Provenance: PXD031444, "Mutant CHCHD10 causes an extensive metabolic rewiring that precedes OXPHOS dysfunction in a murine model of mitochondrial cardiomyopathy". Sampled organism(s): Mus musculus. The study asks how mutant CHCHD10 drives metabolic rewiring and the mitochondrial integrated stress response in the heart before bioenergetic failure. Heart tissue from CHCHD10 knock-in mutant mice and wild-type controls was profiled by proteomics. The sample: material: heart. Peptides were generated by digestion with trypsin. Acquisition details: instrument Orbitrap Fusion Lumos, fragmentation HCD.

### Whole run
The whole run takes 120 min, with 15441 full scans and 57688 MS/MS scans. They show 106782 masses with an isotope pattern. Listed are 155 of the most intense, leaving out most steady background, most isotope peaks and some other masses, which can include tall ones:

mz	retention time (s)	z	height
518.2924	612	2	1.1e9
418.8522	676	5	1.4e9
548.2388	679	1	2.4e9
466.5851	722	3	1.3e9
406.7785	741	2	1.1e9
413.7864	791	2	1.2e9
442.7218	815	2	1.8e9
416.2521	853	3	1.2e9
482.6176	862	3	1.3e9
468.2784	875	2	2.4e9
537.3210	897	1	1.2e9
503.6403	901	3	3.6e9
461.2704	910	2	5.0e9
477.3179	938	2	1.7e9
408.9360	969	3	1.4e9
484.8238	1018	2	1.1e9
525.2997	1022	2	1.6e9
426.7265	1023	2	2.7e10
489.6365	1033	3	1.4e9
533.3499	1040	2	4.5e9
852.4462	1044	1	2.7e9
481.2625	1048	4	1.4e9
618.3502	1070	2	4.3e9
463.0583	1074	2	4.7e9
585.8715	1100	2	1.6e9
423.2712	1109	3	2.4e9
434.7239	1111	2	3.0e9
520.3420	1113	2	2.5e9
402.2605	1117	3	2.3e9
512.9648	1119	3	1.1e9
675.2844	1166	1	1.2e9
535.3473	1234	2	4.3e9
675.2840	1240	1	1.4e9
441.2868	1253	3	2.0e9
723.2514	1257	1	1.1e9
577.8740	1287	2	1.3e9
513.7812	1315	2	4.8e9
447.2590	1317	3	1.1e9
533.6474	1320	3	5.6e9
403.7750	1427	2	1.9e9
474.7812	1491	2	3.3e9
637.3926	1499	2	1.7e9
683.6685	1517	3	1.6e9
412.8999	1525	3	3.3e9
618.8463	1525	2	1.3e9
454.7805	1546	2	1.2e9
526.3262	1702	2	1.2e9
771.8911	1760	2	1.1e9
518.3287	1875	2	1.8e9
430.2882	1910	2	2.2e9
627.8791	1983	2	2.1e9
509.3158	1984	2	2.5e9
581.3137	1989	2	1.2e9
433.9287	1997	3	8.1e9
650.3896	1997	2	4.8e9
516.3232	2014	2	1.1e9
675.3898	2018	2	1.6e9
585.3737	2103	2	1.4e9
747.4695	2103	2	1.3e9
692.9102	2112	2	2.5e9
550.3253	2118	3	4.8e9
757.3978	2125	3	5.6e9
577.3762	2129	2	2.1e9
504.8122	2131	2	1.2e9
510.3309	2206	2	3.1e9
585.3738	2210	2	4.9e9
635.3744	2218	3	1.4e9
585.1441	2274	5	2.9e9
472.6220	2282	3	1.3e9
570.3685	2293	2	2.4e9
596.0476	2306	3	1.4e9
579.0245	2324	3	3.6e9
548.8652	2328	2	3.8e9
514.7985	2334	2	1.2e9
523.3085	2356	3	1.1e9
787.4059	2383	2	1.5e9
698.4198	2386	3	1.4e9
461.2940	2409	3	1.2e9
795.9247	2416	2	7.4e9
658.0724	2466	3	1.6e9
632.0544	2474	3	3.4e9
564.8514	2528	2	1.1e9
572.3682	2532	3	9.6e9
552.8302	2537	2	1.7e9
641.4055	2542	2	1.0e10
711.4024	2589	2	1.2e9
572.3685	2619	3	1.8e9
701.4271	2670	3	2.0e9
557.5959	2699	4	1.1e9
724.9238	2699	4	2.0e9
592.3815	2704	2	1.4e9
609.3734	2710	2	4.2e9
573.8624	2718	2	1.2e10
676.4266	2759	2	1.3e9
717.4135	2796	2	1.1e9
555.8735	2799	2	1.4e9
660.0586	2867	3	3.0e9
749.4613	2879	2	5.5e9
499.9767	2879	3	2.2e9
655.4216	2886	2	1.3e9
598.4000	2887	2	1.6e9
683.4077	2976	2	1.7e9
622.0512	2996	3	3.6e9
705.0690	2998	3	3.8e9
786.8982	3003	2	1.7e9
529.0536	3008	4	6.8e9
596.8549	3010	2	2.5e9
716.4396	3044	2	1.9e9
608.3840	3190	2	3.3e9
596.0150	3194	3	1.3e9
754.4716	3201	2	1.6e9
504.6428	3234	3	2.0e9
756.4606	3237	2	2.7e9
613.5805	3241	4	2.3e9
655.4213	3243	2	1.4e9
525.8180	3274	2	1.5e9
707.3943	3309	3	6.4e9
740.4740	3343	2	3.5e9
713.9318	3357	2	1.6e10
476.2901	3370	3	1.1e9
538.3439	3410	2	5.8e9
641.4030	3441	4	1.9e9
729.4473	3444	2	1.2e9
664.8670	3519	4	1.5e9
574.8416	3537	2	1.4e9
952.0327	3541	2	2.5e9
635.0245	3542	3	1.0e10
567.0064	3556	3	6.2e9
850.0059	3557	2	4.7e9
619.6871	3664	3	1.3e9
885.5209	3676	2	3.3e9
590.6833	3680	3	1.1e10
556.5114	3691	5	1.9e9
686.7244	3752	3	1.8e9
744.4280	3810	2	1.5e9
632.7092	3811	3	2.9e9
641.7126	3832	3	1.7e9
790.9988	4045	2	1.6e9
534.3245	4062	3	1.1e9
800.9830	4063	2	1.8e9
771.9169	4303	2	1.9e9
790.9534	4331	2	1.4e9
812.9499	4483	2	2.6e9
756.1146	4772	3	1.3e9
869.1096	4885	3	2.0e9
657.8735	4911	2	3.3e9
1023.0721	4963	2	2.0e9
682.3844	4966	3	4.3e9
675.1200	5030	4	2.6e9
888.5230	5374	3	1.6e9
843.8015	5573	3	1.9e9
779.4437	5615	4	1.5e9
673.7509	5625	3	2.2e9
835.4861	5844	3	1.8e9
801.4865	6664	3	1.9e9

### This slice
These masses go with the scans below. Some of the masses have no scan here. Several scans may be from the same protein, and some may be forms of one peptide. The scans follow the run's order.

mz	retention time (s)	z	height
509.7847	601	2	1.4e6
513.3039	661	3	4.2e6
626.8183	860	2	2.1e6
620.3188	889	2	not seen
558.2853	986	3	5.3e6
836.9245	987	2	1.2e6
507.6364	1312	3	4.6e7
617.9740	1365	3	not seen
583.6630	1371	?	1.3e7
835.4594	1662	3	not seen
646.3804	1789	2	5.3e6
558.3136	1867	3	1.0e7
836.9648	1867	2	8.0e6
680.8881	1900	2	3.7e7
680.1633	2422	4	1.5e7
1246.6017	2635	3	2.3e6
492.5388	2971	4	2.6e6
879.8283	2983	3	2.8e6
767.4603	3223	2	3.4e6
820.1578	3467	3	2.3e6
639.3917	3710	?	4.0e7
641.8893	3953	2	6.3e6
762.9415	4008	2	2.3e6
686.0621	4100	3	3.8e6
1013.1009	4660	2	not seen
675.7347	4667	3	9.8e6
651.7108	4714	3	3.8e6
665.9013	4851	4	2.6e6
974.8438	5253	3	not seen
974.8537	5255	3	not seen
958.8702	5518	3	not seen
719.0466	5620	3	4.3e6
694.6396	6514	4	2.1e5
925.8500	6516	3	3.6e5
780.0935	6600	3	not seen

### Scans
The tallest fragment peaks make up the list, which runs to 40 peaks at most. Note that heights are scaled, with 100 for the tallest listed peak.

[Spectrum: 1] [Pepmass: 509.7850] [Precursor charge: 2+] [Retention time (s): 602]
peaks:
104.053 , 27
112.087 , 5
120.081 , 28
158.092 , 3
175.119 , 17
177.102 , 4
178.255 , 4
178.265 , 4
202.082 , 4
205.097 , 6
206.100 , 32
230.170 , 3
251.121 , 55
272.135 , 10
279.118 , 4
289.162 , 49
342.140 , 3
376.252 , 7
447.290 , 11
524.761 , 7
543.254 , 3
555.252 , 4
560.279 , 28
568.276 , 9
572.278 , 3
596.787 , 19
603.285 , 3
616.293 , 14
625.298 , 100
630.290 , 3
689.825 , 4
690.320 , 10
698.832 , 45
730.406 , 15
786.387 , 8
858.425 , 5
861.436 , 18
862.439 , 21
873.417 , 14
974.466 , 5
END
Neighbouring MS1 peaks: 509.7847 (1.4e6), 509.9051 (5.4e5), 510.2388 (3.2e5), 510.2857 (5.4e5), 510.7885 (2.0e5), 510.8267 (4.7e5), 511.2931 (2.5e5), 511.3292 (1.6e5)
Best candidate: (tmtpro)-AAPADNR
Posterior probability: 0.98
Protein: Protein mono-ADP-ribosyltransferase PARP3 (Parp3, Q3ULW8)
Matched peaks:
175.119	y1+
289.162	y2+
572.278	y5+
376.252	b1+
447.290	b2+
730.406	b5+
158.092	y1-NH3+
272.135	y2-NH3+
555.252	y5-NH3+
112.087	R-NH3 immonium

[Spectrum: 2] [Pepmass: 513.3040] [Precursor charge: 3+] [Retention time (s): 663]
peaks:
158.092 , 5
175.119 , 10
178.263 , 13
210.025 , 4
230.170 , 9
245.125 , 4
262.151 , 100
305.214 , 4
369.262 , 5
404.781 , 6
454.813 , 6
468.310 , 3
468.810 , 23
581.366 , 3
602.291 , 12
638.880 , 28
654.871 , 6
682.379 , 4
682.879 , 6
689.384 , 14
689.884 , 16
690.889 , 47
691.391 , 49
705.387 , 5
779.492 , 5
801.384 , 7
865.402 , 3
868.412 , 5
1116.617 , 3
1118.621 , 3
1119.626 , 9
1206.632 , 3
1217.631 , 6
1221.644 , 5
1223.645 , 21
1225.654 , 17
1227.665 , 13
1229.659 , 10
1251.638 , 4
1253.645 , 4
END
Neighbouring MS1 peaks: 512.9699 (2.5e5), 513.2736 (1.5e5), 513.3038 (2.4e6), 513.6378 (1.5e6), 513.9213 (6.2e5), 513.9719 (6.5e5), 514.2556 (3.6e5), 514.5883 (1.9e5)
Best candidate: (tmtpro)-K(tmtpro)AQPQDSR
Posterior probability: 0.99
Protein: Splicing factor 3B subunit 2 (Sf3b2, Q3UJB0)
Matched peaks:
175.119	y1+
262.151	y2+
602.291	y5+
801.384	y7+
369.262	b1++
404.781	b2++
468.810	b3++
581.366	b5++
638.880	b6++
158.092	y1-NH3+
245.125	y2-NH3+
305.214	cleaved tag

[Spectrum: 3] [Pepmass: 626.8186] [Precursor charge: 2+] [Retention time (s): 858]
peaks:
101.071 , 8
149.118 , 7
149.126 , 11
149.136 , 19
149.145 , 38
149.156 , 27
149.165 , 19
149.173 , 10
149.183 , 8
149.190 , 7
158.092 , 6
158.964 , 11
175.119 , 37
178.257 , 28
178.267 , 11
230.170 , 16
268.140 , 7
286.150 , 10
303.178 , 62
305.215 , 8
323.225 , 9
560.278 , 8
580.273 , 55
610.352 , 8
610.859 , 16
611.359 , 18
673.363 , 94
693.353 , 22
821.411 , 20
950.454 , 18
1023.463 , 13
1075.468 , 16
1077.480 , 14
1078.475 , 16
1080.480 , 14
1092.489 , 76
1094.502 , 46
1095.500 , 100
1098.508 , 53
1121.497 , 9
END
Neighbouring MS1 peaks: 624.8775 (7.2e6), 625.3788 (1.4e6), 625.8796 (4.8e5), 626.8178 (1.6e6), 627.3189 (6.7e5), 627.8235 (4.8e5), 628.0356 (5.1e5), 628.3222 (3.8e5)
Best candidate: (tmtpro)-C(cam)DLQEQR
Posterior probability: 0.99
Protein: NF-kappa-B inhibitor-interacting Ras-like protein 2 (Nkiras2, Q9CR56)
Matched peaks:
175.119	y1+
303.178	y2+
560.278	y4+
673.363	y5+
580.273	b2+
693.353	b3+
821.411	b4+
950.454	b5+
158.092	y1-NH3+
286.150	y2-NH3+
101.071	Q immonium
305.215	cleaved tag

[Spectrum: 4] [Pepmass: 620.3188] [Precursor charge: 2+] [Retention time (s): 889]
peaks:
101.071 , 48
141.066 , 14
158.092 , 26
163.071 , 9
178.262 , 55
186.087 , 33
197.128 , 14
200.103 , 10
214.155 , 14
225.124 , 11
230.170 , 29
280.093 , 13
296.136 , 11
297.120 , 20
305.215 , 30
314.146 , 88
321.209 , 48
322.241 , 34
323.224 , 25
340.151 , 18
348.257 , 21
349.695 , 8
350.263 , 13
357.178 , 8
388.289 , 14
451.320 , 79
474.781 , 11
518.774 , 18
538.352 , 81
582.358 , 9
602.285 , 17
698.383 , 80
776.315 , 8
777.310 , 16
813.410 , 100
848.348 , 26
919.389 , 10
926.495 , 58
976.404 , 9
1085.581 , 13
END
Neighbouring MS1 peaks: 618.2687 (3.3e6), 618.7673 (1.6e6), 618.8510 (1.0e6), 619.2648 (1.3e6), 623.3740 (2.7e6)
Best candidate: no peptide assigned

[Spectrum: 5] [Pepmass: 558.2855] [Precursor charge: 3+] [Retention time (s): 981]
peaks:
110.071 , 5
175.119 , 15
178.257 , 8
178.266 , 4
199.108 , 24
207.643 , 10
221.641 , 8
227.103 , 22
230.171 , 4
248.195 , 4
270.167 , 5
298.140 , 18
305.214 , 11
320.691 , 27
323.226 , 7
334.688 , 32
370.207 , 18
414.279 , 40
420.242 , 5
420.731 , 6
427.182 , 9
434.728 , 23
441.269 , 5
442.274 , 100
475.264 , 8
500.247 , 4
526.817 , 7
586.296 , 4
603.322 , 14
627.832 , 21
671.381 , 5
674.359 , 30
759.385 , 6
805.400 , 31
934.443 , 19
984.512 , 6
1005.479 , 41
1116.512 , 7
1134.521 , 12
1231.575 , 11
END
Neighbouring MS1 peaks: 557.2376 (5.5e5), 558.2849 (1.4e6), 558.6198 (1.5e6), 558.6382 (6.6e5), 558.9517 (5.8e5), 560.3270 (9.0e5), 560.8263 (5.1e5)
Best candidate: (tmtpro)-HPEAEMAQNSVR
Posterior probability: 0.99
Protein: Junction plakoglobin (Jup, Q02257)
Matched peaks:
175.119	y1+
475.264	y4+
603.322	y5+
674.359	y6+
805.400	y7+
934.443	y8+
1005.479	y9+
1134.521	y10+
1231.575	y11+
442.274	b1+
221.641	b1++
270.167	b2++
334.688	b3++
370.207	b4++
434.728	b5++
500.247	b6++
586.296	y5-NH3+
1116.512	y10-H2O+
414.279	a1+
199.108	PE-CO internal
227.103	PE internal
298.140	PEA internal
427.182	PEAE internal
110.071	H immonium
305.214	cleaved tag

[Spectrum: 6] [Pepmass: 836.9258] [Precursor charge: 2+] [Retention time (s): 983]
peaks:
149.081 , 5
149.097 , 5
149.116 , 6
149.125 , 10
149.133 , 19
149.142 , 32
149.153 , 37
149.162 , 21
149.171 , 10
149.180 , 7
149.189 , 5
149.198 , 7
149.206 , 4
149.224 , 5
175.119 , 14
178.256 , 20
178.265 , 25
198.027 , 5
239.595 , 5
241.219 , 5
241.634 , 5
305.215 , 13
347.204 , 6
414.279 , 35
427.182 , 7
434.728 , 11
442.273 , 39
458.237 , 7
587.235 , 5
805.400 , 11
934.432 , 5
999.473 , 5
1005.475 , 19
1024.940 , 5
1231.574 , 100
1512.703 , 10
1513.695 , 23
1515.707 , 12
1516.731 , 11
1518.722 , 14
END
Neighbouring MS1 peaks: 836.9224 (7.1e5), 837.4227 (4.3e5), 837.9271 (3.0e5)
Same neutral mass as scan 5, at another charge and at about the same time. Shared peaks include scan 5's b1+, y1+, y7+, y8+, y9+ and y11+.
Best candidate: (tmtpro)-HPEAEMAQNSVR
Posterior probability: 0.99
Protein: Junction plakoglobin (Jup, Q02257)
Matched peaks:
175.119	y1+
805.400	y7+
934.432	y8+
1005.475	y9+
1231.574	y11+
442.273	b1+
999.473	b6+
458.237	y4-NH3+
414.279	a1+
427.182	PEAE internal
305.215	cleaved tag

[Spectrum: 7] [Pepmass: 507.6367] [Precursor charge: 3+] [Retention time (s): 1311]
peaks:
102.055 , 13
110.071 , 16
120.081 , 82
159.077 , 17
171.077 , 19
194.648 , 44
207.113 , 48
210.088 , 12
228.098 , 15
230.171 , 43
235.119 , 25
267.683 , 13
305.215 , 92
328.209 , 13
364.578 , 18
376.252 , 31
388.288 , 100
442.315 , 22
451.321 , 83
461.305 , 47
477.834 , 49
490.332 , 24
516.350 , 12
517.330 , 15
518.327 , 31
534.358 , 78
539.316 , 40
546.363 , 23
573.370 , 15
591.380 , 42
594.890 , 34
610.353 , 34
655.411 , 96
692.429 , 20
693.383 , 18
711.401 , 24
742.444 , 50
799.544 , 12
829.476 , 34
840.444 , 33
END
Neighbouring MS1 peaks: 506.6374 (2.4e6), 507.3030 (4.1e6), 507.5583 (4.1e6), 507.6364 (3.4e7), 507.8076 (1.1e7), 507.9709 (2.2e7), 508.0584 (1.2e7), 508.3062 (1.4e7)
Best candidate: TK(tmtpro)GTSSFGK(tmtpro)
Posterior probability: 0.99
Protein: Large ribosomal subunit protein eL37 (Rpl37, Q9D823)
Matched peaks:
451.321	y1+
655.411	y3+
328.209	y3++
742.444	y4+
829.476	y5+
534.358	b2+
267.683	b2++
591.380	b3+
692.429	b4+
490.332	y2-H2O+
516.350	b2-H2O+
517.330	b2-NH3+
573.370	b3-H2O+
120.081	F immonium
305.215	cleaved tag

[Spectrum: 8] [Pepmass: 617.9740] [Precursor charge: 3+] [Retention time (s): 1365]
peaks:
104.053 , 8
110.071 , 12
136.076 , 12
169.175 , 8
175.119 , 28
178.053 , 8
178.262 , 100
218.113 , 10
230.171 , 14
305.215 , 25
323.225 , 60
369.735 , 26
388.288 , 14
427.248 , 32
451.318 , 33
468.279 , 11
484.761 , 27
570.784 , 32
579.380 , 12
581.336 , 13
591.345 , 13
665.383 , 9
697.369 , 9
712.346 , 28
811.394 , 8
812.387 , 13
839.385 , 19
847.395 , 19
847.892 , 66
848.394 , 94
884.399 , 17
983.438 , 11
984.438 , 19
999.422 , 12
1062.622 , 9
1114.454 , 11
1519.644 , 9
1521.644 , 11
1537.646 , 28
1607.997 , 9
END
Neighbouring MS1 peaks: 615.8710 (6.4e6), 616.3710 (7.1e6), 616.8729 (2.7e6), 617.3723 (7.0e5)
Best candidate: (tmtpro)-YEDGDDDMK(tmtpro)R
Posterior probability: 0.99
Protein: Calcyclin-binding protein (Cacybp, Q9CXW3)
Matched peaks:
175.119	y1+
369.735	y3++
427.248	y4++
484.761	y5++
570.784	y7++
468.279	b1+
712.346	b3+
884.399	b5+
999.422	b6+
1114.454	b7+
104.053	M immonium
136.076	Y immonium
305.215	cleaved tag

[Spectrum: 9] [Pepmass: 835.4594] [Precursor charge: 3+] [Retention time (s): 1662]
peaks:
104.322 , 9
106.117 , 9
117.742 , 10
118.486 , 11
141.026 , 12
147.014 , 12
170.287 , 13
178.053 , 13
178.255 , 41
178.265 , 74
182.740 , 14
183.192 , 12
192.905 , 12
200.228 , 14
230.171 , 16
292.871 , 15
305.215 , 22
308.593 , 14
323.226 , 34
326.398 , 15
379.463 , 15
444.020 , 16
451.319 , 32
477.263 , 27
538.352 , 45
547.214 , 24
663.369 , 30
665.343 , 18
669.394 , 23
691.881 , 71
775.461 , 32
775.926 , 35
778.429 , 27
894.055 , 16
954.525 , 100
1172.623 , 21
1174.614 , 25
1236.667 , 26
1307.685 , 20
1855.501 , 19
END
Best candidate: (tmtpro)-GDK(tmtpro)GGSSAGGPAPSTMSK(tmtpro)
Posterior probability: 0.99
Protein: Ribose-5-phosphate isomerase (Rpia, P47968)
Matched peaks:
451.319	y1+
538.352	y2+
669.394	y3+
954.525	y6+
1236.667	y10+
1307.685	y11+
477.263	b2+
663.369	b9++
691.881	b10++
775.926	b12++
305.215	cleaved tag

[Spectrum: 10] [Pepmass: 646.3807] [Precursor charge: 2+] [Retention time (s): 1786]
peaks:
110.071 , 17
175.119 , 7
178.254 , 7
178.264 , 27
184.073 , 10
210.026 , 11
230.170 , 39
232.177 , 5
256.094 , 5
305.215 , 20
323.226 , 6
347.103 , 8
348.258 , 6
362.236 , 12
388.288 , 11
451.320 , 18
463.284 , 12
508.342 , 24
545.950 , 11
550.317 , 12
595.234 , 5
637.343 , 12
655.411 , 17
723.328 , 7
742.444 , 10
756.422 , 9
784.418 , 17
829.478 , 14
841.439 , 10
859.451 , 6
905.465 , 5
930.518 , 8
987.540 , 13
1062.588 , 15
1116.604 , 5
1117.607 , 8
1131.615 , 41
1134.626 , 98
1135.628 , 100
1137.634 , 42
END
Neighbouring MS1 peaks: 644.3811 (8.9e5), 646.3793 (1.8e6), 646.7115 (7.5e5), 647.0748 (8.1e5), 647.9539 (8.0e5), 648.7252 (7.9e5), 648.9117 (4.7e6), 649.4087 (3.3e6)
Against scan 7, this peptide measures about 229.14 Da lighter. The peaks in common include scan 7's y1+, y3+, y4+ and y5+. Moved by the same mass: scan 7's b3+ to 362.236 (b1+ here), b4+ to 463.284 (b2+ here).
Best candidate: (tmtpro)-GTSSFGK(tmtpro)
Posterior probability: 0.99
Protein: Large ribosomal subunit protein eL37 (Rpl37, Q9D823)
Matched peaks:
451.320	y1+
508.342	y2+
655.411	y3+
742.444	y4+
829.478	y5+
930.518	y6+
362.236	b1+
463.284	b2+
550.317	b3+
637.343	b4+
784.418	b5+
841.439	b6+
756.422	a5+
305.215	cleaved tag

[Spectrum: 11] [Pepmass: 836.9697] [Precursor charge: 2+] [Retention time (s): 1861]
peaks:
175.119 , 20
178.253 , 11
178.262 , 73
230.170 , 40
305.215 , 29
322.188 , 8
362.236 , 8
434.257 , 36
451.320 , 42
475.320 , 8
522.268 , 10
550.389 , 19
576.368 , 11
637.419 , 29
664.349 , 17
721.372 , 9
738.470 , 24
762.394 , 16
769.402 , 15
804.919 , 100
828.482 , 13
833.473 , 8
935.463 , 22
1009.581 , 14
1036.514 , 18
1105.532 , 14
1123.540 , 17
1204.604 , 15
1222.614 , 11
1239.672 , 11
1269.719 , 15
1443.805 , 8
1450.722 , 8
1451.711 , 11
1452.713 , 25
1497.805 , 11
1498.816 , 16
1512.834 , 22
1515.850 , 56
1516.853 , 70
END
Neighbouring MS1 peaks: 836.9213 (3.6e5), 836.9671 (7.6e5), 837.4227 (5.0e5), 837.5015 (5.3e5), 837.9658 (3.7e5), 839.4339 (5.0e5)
Best candidate: (tmtpro)-ETEGDVTSVK(tmtpro)
Posterior probability: 0.99
Protein: T-complex protein 1 subunit theta (Cct8, P42932)
Matched peaks:
451.320	y1+
550.389	y2+
637.419	y3+
738.470	y4+
1009.581	y7+
1239.672	y9+
434.257	b1+
664.349	b3+
721.372	b4+
935.463	b6+
1036.514	b7+
1123.540	b8+
1222.614	b9+
1105.532	b8-H2O+
1204.604	b9-H2O+
305.215	cleaved tag

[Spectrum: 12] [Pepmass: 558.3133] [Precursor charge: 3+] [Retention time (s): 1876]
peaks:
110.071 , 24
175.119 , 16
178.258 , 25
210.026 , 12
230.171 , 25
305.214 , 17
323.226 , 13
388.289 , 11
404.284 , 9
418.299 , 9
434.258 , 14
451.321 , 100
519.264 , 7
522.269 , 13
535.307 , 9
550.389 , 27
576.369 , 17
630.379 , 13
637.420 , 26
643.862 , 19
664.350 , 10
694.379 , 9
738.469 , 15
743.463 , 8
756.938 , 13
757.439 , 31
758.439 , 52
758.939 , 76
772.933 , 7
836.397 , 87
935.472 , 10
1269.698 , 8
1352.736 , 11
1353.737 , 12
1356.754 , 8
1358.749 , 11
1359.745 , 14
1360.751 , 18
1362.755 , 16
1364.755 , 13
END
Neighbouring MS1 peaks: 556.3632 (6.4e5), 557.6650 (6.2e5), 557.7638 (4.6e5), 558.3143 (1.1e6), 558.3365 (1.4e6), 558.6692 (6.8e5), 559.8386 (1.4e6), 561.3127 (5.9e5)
Same neutral mass as scan 11, in a different charge state and at about the same time. The peaks in common include that scan's b1+, b3+, b6+, y1+, y2+, y3+ and y4+.
Best candidate: (tmtpro)-ETEGDVTSVK(tmtpro)
Posterior probability: 0.99
Protein: T-complex protein 1 subunit theta (Cct8, P42932)
Matched peaks:
451.321	y1+
550.389	y2+
637.420	y3+
738.469	y4+
434.258	b1+
535.307	b2+
664.350	b3+
836.397	b5+
935.472	b6+
305.214	cleaved tag

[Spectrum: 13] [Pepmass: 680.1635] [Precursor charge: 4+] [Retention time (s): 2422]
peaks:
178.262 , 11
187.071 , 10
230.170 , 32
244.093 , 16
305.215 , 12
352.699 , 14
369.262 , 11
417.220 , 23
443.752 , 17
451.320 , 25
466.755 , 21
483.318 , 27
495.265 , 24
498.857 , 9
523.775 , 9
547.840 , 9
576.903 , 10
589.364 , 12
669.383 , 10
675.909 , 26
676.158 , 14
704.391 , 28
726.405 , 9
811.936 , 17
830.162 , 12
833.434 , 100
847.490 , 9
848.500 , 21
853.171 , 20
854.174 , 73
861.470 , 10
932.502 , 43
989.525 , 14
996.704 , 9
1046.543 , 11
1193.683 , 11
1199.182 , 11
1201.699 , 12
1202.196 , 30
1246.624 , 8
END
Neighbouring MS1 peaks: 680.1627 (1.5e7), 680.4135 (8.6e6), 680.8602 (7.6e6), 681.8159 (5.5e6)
Best candidate: (tmtpro)-K(tmtpro)IDENENNGVLK(tmtpro)K(tmtpro)
Posterior probability: 0.99
Protein: DDB1- and CUL4-associated factor 8 (Dcaf8, Q8N7N5)
Matched peaks:
451.320	y1+
996.704	y3+
498.857	y3++
576.903	y5++
369.262	b1++
483.318	b3++
547.840	b4++
669.383	b6++
726.405	b7++
811.936	b9++
861.470	b10++
675.909	precursor-NH3++++
305.215	cleaved tag
676.158	precursor-NH3++++ isotope

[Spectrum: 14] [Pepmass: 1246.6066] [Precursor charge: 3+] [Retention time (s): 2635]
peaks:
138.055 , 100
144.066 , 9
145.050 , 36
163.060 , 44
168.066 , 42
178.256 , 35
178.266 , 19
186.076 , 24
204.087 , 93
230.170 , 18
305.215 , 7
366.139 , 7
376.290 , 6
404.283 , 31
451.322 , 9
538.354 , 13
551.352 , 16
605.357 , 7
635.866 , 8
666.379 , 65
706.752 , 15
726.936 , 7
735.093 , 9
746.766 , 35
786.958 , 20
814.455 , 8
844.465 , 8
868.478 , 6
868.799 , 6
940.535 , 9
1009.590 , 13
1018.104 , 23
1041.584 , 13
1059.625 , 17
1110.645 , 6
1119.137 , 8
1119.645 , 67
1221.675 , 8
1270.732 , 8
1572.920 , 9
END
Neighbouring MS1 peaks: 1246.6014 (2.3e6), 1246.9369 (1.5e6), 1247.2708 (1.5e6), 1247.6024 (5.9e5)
Best candidate: unknown

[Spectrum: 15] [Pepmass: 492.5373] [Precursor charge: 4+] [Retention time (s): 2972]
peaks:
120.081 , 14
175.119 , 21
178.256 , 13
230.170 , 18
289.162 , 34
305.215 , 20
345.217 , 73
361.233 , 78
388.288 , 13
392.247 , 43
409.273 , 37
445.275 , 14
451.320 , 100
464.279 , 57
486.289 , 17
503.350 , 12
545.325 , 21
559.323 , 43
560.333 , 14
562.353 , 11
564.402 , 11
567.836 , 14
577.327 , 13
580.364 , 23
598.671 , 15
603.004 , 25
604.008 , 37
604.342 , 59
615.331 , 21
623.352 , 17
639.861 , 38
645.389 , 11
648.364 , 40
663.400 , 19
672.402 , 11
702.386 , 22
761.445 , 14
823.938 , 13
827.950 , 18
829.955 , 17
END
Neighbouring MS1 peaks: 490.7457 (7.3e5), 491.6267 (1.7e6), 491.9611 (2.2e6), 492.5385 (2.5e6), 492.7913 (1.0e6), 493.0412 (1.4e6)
Best candidate: (tmtpro)-RIDWEK(tmtpro)LENR
Posterior probability: 0.90
Protein: Protein kinase C alpha type (Prkca, P20444)
Matched peaks:
175.119	y1+
289.162	y2+
639.861	y7++
345.217	b3++
560.333	b8+++
672.402	b3-NH3+
305.215	cleaved tag

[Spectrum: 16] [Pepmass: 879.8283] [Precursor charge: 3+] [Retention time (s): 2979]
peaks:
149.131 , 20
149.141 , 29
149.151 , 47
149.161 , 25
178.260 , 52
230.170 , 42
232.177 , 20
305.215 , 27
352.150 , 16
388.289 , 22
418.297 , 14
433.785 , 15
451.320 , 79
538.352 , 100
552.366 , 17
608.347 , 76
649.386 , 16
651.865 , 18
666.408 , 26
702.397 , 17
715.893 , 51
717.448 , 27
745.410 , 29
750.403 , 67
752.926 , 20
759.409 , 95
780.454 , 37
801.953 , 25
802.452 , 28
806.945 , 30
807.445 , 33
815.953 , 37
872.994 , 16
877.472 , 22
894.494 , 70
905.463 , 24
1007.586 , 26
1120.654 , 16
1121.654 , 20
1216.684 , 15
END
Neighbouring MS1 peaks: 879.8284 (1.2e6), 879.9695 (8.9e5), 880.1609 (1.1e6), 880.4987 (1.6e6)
Best candidate: (tmtpro)-K(tmtpro)ESFDSQSLINNQSK(tmtpro)
Posterior probability: 0.99
Protein: Sorbin and SH3 domain containing 2 (Sorbs2, D3Z0N2)
Matched peaks:
451.320	y1+
538.352	y2+
666.408	y3+
780.454	y4+
894.494	y5+
1007.586	y6+
1120.654	y7+
433.785	b2++
608.347	b5++
651.865	b6++
715.893	b7++
759.409	b8++
815.953	b9++
649.386	y3-NH3+
877.472	y5-NH3+
750.403	b8-H2O++
806.945	b9-H2O++
807.445	b9-NH3++
305.215	cleaved tag
1121.654	y7+ isotope

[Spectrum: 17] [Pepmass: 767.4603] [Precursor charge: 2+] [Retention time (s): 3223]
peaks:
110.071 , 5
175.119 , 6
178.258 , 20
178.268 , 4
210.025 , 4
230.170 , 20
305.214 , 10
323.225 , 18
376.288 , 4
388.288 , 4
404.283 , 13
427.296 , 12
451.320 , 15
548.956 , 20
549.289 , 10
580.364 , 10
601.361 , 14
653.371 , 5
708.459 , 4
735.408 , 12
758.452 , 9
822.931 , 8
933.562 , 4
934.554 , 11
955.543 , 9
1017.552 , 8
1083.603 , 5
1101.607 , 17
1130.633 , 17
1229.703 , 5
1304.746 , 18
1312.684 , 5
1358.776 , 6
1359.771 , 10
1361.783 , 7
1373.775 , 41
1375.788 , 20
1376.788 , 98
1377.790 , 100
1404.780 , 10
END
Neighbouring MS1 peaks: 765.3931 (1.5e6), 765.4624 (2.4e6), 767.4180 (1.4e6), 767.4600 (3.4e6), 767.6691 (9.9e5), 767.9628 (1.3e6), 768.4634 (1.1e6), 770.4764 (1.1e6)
Best candidate: unassigned

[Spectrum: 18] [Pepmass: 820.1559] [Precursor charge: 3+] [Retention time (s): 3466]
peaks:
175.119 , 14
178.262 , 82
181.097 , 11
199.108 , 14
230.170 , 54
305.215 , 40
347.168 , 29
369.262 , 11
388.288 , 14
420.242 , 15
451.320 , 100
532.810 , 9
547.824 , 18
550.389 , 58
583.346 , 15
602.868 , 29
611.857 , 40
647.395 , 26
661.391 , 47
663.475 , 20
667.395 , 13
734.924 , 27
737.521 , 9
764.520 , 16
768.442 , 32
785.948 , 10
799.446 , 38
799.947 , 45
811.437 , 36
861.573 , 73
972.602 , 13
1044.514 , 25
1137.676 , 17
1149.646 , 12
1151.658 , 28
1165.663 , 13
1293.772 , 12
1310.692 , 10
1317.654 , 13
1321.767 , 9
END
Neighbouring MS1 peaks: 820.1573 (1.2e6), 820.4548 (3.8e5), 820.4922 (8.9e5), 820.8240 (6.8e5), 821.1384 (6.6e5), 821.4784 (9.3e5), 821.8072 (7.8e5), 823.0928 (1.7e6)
Best candidate: (tmtpro)-DNK(tmtpro)QAGVFEPTIVK(tmtpro)
Posterior probability: 0.99
Protein: T-complex protein 1 subunit alpha (Tcp1, P11983)
Matched peaks:
451.320	y1+
550.389	y2+
663.475	y3+
764.520	y4+
861.573	y5+
1137.676	y7+
1293.772	y9+
647.395	y9++
420.242	b1+
547.824	b4++
583.346	b5++
611.857	b6++
1321.767	b7+
661.391	b7++
734.924	b8++
799.446	b9++
972.602	y6-H2O+
181.097	PT-H2O internal
199.108	PT internal
305.215	cleaved tag
799.947	b9++ isotope

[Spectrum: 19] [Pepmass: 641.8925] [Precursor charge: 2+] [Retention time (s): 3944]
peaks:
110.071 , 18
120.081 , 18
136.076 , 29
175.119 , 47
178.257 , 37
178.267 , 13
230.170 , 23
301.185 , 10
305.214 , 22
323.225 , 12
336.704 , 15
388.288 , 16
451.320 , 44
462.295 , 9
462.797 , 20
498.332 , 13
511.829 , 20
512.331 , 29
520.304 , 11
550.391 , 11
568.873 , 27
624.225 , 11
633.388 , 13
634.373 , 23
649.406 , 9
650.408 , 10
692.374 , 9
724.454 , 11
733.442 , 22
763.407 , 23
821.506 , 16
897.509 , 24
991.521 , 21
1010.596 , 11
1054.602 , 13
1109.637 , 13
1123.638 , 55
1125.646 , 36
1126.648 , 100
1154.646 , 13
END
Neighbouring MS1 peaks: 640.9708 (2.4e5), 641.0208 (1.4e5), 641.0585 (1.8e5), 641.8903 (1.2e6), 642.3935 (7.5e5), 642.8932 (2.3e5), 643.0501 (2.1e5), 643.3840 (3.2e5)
Best candidate: (tmtpro)-SLEVYLVR
Posterior probability: 0.35
Protein: Ubiquitin carboxyl-terminal hydrolase 15 (Usp15, Q8R5H1), if the peptide is right
Matched peaks:
175.119	y1+
649.406	y5+
634.373	b3+
733.442	b4+
136.076	Y immonium
305.214	cleaved tag

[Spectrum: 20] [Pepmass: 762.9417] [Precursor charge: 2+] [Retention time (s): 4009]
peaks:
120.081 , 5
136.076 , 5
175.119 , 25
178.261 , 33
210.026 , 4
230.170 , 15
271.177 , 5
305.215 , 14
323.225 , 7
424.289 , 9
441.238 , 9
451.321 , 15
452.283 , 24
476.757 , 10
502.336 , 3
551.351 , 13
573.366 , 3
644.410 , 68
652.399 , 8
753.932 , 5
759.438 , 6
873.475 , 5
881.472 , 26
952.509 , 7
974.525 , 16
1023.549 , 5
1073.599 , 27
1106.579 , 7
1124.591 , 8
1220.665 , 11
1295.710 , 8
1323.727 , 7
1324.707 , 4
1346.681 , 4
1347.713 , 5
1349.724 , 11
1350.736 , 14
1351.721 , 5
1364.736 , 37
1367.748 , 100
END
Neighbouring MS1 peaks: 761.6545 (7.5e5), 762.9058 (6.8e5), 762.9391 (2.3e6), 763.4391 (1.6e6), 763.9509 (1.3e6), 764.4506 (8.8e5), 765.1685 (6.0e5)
Best candidate: (tmtpro)-FVTNDAATILR
Posterior probability: 0.99
Protein: T-complex protein 1 subunit theta (Cct8, P42932)
Matched peaks:
175.119	y1+
502.336	y4+
573.366	y5+
644.410	y6+
759.438	y7+
873.475	y8+
974.525	y9+
1073.599	y10+
452.283	b1+
551.351	b2+
652.399	b3+
881.472	b5+
952.509	b6+
1023.549	b7+
1124.591	b8+
271.177	y2-NH3+
1106.579	b8-H2O+
1220.665	b9-NH3+
424.289	a1+
753.932	precursor-H2O++
120.081	F immonium
305.215	cleaved tag

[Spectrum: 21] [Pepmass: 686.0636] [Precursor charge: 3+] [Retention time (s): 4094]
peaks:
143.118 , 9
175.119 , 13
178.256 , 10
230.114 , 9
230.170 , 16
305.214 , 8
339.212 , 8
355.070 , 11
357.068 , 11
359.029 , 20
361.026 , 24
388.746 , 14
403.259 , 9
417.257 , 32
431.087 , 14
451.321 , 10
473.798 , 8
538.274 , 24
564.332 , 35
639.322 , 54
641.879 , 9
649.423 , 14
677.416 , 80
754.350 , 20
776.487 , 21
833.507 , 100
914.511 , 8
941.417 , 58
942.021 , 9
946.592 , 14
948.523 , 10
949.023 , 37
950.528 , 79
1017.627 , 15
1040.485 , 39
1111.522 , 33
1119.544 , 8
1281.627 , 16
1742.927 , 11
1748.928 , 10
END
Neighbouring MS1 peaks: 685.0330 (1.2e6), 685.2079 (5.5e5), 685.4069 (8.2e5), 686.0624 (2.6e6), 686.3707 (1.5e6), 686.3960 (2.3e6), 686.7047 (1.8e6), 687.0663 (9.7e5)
Best candidate: (tmtpro)-SK(tmtpro)LESELANFGPR
Posterior probability: 0.80
Competing matches: (tmtpro)-ILTNSLIQRC(cam)GAIHR (0.05)
Protein: Structural maintenance of chromosomes protein 1A (Smc1a, Q9CU62), if the peptide is right
Matched peaks (best match):
175.119	y1+
1119.544	y10+
641.879	b6++
305.214	cleaved tag

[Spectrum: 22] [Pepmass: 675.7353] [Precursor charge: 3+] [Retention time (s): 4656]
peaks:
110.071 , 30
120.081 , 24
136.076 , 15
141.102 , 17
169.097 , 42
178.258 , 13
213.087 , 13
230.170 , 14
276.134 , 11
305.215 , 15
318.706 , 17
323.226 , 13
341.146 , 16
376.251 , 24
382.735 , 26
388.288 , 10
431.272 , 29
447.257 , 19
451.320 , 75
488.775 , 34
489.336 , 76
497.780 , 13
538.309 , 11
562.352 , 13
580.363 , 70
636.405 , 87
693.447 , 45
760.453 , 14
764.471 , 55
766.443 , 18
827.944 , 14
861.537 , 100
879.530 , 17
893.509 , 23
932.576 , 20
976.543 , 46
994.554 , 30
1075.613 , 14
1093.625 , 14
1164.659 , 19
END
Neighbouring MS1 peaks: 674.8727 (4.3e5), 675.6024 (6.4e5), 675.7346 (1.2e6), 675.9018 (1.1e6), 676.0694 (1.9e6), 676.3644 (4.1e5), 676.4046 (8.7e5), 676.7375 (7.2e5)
Best candidate: (tmtpro)-ALFQETVAPAIEK(tmtpro)
Posterior probability: 0.99
Protein: Large ribosomal subunit protein mL41 (Mrpl41, Q9CQN7)
Matched peaks:
451.320	y1+
580.363	y2+
693.447	y3+
861.537	y5+
431.272	y5++
932.576	y6+
376.251	b1+
489.336	b2+
636.405	b3+
893.509	b5+
994.554	b6+
1093.625	b7+
1164.659	b8+
562.352	y2-H2O+
976.543	b6-H2O+
1075.613	b7-H2O+
141.102	AP-CO internal
169.097	AP internal
276.134	FQ internal
120.081	F immonium
305.215	cleaved tag

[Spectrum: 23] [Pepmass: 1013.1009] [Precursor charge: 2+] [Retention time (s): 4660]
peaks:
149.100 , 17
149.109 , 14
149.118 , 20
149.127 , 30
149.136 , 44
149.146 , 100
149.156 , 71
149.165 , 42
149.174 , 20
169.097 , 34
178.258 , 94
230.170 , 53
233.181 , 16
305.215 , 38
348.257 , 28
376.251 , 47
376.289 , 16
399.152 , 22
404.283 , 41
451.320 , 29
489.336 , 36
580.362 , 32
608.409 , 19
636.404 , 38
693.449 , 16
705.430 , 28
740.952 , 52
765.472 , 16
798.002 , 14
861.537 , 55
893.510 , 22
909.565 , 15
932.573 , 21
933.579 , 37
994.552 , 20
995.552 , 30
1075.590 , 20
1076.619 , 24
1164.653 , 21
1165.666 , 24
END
The same neutral mass as scan 22, in a different charge state and at about the same time. The peaks in common include that scan's b5+, b6+, b8+, y1+, y2+, y3+, y5+ and y6+.
Best candidate: (tmtpro)-ALFQETVAPAIEK(tmtpro)
Posterior probability: 0.99
Protein: Large ribosomal subunit protein mL41 (Mrpl41, Q9CQN7)
Matched peaks:
451.320	y1+
580.362	y2+
693.449	y3+
861.537	y5+
932.573	y6+
376.251	b1+
489.336	b2+
636.404	b3+
893.510	b5+
994.552	b6+
1164.653	b8+
348.257	a1+
608.409	a3+
305.215	cleaved tag
1165.666	b8+ isotope

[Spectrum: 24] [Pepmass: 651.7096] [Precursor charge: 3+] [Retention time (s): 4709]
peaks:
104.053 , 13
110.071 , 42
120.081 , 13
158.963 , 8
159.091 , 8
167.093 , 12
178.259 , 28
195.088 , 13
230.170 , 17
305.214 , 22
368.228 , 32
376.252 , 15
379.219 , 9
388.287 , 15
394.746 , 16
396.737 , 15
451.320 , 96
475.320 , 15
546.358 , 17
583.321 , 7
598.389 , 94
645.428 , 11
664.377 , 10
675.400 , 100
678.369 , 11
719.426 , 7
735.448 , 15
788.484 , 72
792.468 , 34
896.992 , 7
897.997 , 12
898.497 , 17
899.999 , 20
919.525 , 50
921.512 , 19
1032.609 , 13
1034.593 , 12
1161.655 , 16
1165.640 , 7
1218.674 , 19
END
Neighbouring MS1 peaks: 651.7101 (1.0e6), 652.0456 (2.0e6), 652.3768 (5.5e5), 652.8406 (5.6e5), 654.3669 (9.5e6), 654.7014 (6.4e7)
Best candidate: (tmtpro)-AVAEIMLEGHFK(tmtpro)
Posterior probability: 0.99
Protein: FAD-dependent oxidoreductase domain-containing protein 1 (Foxred1, Q3TQB2)
Matched peaks:
451.320	y1+
598.389	y2+
735.448	y3+
368.228	y3++
792.468	y4+
396.737	y4++
921.512	y5+
1034.593	y6+
1165.640	y7+
583.321	y7++
376.252	b1+
475.320	b2+
546.358	b3+
675.400	b4+
788.484	b5+
919.525	b6+
1032.609	b7+
1161.655	b8+
1218.674	b9+
678.369	b10++
167.093	GH-CO internal
195.088	GH internal
104.053	M immonium
110.071	H immonium
120.081	F immonium
305.214	cleaved tag

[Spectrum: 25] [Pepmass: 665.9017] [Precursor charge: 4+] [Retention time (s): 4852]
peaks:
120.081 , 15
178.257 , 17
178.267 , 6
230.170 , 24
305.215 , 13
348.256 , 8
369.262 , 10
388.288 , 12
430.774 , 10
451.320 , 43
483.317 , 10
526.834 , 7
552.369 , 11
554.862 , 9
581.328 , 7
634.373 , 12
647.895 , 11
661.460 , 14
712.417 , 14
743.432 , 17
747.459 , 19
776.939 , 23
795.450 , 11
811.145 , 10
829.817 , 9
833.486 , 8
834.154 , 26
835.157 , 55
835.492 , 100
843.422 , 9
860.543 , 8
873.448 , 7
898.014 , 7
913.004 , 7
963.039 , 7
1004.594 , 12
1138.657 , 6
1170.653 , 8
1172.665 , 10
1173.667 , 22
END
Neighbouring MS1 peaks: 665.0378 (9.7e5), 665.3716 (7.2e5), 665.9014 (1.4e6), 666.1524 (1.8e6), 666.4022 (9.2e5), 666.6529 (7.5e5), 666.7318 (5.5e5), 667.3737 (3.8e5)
Best candidate: (tmtpro)-K(tmtpro)VESLEEEIQFLRK(tmtpro)
Posterior probability: 0.99
Protein: Glial fibrillary acidic protein (Gfap, P03995)
Matched peaks:
451.320	y1+
554.862	y6++
913.004	y12++
369.262	b1++
483.317	b3++
526.834	b4++
647.895	b6++
712.417	b7++
776.939	b8++
833.486	b9++
120.081	F immonium
305.215	cleaved tag
Looks chimeric with: (tmtpro)-TVELLSGVVDQTK(tmtpro), 3+, precursor 666.40. Ions: y2+ 552.369, b3+ 634.373, b4+ 747.459, y4+ 795.450, b5+ 860.543, b7+ 1004.594

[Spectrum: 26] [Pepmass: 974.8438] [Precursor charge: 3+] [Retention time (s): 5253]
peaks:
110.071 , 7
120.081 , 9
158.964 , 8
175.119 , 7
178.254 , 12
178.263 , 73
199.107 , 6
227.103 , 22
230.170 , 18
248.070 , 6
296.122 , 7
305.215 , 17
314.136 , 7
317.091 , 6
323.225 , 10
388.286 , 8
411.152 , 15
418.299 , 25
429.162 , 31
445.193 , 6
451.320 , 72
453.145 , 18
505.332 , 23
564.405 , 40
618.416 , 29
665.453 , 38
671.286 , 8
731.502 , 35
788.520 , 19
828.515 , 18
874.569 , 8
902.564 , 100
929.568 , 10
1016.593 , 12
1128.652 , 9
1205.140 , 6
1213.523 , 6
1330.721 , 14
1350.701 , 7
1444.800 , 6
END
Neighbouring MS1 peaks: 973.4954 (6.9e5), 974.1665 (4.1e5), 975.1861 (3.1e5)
Best candidate: (tmtpro)-ISILGNPESDLESSC(cam)STYTLK(tmtpro)
Posterior probability: 0.99
Protein: Adhesion G protein-coupled receptor F5 (Adgrf5, G5E8Q8)
Matched peaks:
451.320	y1+
564.405	y2+
665.453	y3+
828.515	y4+
929.568	y5+
1016.593	y6+
1350.701	y9+
418.299	b1+
505.332	b2+
618.416	b3+
731.502	b4+
788.520	b5+
902.564	b6+
1128.652	b8+
1330.721	b10+
874.569	a6+
199.107	PE-CO internal
227.103	PE internal
248.070	SC(cam) internal
296.122	PES-H2O internal
314.136	PES internal
429.162	PESD internal
445.193	ESDL internal
671.286	PESDLE internal
305.215	cleaved tag

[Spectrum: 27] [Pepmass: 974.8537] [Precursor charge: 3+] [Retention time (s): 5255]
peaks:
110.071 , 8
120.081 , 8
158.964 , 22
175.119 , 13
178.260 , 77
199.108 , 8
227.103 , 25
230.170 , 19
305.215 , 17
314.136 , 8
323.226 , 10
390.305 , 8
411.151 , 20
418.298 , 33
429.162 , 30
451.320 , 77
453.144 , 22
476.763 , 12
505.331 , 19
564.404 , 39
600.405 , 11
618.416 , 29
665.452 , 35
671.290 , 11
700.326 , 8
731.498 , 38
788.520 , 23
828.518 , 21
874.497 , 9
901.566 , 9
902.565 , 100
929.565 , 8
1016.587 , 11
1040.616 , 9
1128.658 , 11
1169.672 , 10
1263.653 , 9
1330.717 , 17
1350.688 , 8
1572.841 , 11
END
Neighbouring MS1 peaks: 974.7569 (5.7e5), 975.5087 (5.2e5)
Same precursor as scan 26 and at about the same time. The peaks in common include that scan's b10+, y1+, y2+, y3+, y4+, y5+, y6+ and y9+.
Best candidate: (tmtpro)-ISILGNPESDLESSC(cam)STYTLK(tmtpro)
Posterior probability: 0.90
Protein: Adhesion G protein-coupled receptor F5 (Adgrf5, G5E8Q8)
Matched peaks:
451.320	y1+
564.404	y2+
665.452	y3+
828.518	y4+
929.565	y5+
1016.587	y6+
1263.653	y8+
1350.688	y9+
418.298	b1+
505.331	b2+
618.416	b3+
731.498	b4+
788.520	b5+
902.565	b6+
1128.658	b8+
1330.717	b10+
1572.841	b12+
600.405	b3-H2O+
390.305	a1+
199.108	PE-CO internal
227.103	PE internal
314.136	PES internal
429.162	PESD internal
671.290	PESDLE internal
305.215	cleaved tag

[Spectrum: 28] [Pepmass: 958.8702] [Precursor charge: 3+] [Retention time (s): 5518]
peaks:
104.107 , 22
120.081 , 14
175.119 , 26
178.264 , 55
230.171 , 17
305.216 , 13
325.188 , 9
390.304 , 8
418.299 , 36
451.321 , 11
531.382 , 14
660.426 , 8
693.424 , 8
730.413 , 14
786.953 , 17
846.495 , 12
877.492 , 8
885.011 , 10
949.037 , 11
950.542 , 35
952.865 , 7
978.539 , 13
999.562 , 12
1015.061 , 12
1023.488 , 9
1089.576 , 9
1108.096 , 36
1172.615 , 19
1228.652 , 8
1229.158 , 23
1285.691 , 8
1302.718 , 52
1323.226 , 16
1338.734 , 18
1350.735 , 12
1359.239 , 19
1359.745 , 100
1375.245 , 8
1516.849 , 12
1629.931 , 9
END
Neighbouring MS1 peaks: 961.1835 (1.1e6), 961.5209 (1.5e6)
Best candidate: (tmtpro)-LLEGEENRITIPVQTFSNLQIR
Posterior probability: 0.99
Protein: Glial fibrillary acidic protein (Gfap, P03995)
Matched peaks:
175.119	y1+
877.492	y7+
978.539	y8+
1302.718	y11+
1516.849	y13+
1629.931	y14+
950.542	y16++
1015.061	y17++
1108.096	y19++
1172.615	y20++
1229.158	y21++
418.299	b1+
531.382	b2+
660.426	b3+
846.495	b5+
1089.576	b7+
786.953	b11++
885.011	b13++
949.037	b14++
999.562	b15++
1285.691	y11-NH3+
1228.652	b8-NH3+
390.304	a1+
952.865	precursor-H2O+++
325.188	PVQ internal
120.081	F immonium
305.216	cleaved tag

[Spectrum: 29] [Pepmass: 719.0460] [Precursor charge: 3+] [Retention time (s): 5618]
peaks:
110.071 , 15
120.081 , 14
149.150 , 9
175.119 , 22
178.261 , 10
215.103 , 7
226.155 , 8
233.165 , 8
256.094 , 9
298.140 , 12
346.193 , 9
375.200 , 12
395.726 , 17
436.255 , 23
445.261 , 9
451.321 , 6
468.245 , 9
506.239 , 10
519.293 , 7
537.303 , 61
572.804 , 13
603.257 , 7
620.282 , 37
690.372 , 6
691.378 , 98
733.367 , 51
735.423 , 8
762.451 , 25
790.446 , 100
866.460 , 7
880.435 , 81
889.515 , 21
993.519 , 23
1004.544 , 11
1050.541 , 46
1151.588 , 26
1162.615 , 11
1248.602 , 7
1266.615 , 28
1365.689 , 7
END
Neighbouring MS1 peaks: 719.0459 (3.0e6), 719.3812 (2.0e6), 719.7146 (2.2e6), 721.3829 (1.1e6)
Best candidate: (tmtpro)-MTPGVVDTGLFINMAER
Posterior probability: 0.99
Protein: Ribose-5-phosphate isomerase (Rpia, P47968)
Matched peaks:
175.119	y1+
375.200	y3+
506.239	y4+
620.282	y5+
733.367	y6+
880.435	y7+
993.519	y8+
1050.541	y9+
1151.588	y10+
1266.615	y11+
1365.689	y12+
436.255	b1+
537.303	b2+
691.378	b4+
790.446	b5+
889.515	b6+
1004.544	b7+
1162.615	b9+
603.257	y5-NH3+
1248.602	y11-H2O+
519.293	b2-H2O+
762.451	a5+
215.103	VD internal
468.245	PGVVD internal
120.081	F immonium

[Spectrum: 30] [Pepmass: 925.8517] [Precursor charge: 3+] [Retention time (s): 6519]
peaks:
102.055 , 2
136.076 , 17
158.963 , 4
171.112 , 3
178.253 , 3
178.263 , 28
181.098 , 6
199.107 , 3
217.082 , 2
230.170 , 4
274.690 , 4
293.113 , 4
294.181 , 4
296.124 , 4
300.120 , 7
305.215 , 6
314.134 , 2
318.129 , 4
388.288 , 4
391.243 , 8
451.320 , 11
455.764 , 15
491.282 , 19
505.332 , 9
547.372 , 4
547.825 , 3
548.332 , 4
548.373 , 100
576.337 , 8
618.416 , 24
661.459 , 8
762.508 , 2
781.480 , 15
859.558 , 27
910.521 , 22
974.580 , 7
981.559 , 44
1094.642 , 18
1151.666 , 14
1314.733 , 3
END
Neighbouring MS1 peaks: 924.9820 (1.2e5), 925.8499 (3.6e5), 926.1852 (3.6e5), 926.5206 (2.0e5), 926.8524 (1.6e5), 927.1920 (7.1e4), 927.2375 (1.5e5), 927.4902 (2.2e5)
Best candidate: (tmtpro)-SLLYEAIGYSETAVDPTLPK(tmtpro)
Posterior probability: 0.99
Protein: Intermembrane lipid transfer protein VPS13A (Vps13a, Q5H8C4)
Matched peaks:
451.320	y1+
548.373	y2+
274.690	y2++
661.459	y3+
762.508	y4+
859.558	y5+
974.580	y6+
505.332	b2+
618.416	b3+
781.480	b4+
910.521	b5+
981.559	b6+
1094.642	b7+
1151.666	b8+
1314.733	b9+
171.112	IG internal
181.098	PT-H2O internal
199.107	PT internal
217.082	SE internal
293.113	YE internal
296.124	DPT-H2O internal
300.120	SET-H2O internal
314.134	DPT internal
318.129	SET internal
102.055	E immonium
136.076	Y immonium
305.215	cleaved tag

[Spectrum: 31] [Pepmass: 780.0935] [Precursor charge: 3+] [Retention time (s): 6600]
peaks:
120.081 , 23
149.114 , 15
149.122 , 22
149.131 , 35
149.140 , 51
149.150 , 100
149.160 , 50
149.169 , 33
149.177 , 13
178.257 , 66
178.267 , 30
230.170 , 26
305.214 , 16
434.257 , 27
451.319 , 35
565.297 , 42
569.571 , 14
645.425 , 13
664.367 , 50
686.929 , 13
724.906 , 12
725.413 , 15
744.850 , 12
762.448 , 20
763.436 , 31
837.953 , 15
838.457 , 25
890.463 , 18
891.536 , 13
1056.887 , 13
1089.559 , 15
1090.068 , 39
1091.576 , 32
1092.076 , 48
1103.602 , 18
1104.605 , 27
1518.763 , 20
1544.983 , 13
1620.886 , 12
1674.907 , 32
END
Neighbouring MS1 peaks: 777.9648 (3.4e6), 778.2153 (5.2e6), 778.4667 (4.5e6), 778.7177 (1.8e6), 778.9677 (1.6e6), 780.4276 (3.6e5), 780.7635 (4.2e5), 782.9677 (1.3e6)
Best candidate: (tmtpro)-EMVPEFVVPDLTGFK(tmtpro), carrying a sodium ion in place of a proton (+21.982 Da) at an undetermined site
Posterior probability: 0.40
Protein: Large ribosomal subunit protein mL41 (Mrpl41, Q9CQN7), if the peptide is right
Matched peaks:
451.319	y1+
1103.602	y7+
724.906	y10++
1674.907	y12+
837.953	y12++
434.257	b1+
565.297	b2+
664.367	b3+
890.463	b5+
120.081	F immonium
305.214	cleaved tag
725.413	y10++ isotope
838.457	y12++ isotope

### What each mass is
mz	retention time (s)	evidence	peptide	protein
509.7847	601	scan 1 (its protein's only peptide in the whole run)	(tmtpro)-AAPADNR	Parp3 (rests on one peptide)
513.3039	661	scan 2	(tmtpro)-K(tmtpro)AQPQDSR	Sf3b2
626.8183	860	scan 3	(tmtpro)-C(cam)DLQEQR	Nkiras2
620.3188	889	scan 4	not assigned	-
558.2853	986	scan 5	(tmtpro)-HPEAEMAQNSVR	Jup
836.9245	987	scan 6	(tmtpro)-HPEAEMAQNSVR	Jup
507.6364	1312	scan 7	TK(tmtpro)GTSSFGK(tmtpro)	Rpl37
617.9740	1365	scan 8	(tmtpro)-YEDGDDDMK(tmtpro)R	Cacybp
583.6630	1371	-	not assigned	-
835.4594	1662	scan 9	(tmtpro)-GDK(tmtpro)GGSSAGGPAPSTMSK(tmtpro)	Rpia
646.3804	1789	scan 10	(tmtpro)-GTSSFGK(tmtpro)	Rpl37
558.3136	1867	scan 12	(tmtpro)-ETEGDVTSVK(tmtpro)	Cct8
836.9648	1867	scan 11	(tmtpro)-ETEGDVTSVK(tmtpro)	Cct8
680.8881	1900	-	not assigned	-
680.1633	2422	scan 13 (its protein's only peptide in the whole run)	(tmtpro)-K(tmtpro)IDENENNGVLK(tmtpro)K(tmtpro)	Dcaf8 (rests on one peptide)
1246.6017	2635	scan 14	not assigned	-
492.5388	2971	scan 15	(tmtpro)-RIDWEK(tmtpro)LENR	Prkca
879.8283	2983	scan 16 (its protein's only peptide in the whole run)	(tmtpro)-K(tmtpro)ESFDSQSLINNQSK(tmtpro)	Sorbs2 (rests on one peptide)
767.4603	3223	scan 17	not assigned	-
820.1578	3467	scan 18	(tmtpro)-DNK(tmtpro)QAGVFEPTIVK(tmtpro)	Tcp1
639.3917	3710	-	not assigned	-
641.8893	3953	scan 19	(tmtpro)-SLEVYLVR (only a guess)	Usp15, if the peptide is right
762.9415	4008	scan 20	(tmtpro)-FVTNDAATILR	Cct8
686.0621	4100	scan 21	(tmtpro)-SK(tmtpro)LESELANFGPR (uncertain)	Smc1a, if the peptide is right
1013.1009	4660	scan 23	(tmtpro)-ALFQETVAPAIEK(tmtpro)	Mrpl41
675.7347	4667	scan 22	(tmtpro)-ALFQETVAPAIEK(tmtpro)	Mrpl41
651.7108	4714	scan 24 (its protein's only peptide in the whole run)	(tmtpro)-AVAEIMLEGHFK(tmtpro)	Foxred1 (rests on one peptide)
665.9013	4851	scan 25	(tmtpro)-K(tmtpro)VESLEEEIQFLRK(tmtpro)	Gfap
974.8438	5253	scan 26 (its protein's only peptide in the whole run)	(tmtpro)-ISILGNPESDLESSC(cam)STYTLK(tmtpro)	Adgrf5 (rests on one peptide)
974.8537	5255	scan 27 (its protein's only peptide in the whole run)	(tmtpro)-ISILGNPESDLESSC(cam)STYTLK(tmtpro)	Adgrf5 (rests on one peptide)
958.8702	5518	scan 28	(tmtpro)-LLEGEENRITIPVQTFSNLQIR	Gfap
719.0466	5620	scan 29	(tmtpro)-MTPGVVDTGLFINMAER	Rpia
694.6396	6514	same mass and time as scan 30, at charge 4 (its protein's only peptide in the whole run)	(tmtpro)-SLLYEAIGYSETAVDPTLPK(tmtpro)	Vps13a (rests on one peptide)
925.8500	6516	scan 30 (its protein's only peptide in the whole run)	(tmtpro)-SLLYEAIGYSETAVDPTLPK(tmtpro)	Vps13a (rests on one peptide)
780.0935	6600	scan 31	(tmtpro)-EMVPEFVVPDLTGFK(tmtpro), carrying a sodium ion in place of a proton (+21.982 Da) at an undetermined site (only a guess)	Mrpl41, if the peptide is right

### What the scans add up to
- Scans 7 and 10: 2 peptides of Large ribosomal subunit protein eL37 (Rpl37, Q9D823). These scans cover residues 2-10 of its 97 residues.
- Scans 9 and 29: 2 peptides of Ribose-5-phosphate isomerase (Rpia, P47968). These scans cover residues 53-70 and 270-286 of its 303 residues.
- Scans 11, 12 and 20: 2 peptides of T-complex protein 1 subunit theta (Cct8, P42932). These scans cover residues 64-74 and 226-235 of its 548 residues.
- Scans 25 and 28: 2 peptides of Glial fibrillary acidic protein (Gfap, P03995). These scans cover residues 186-199 and 366-387 of its 430 residues.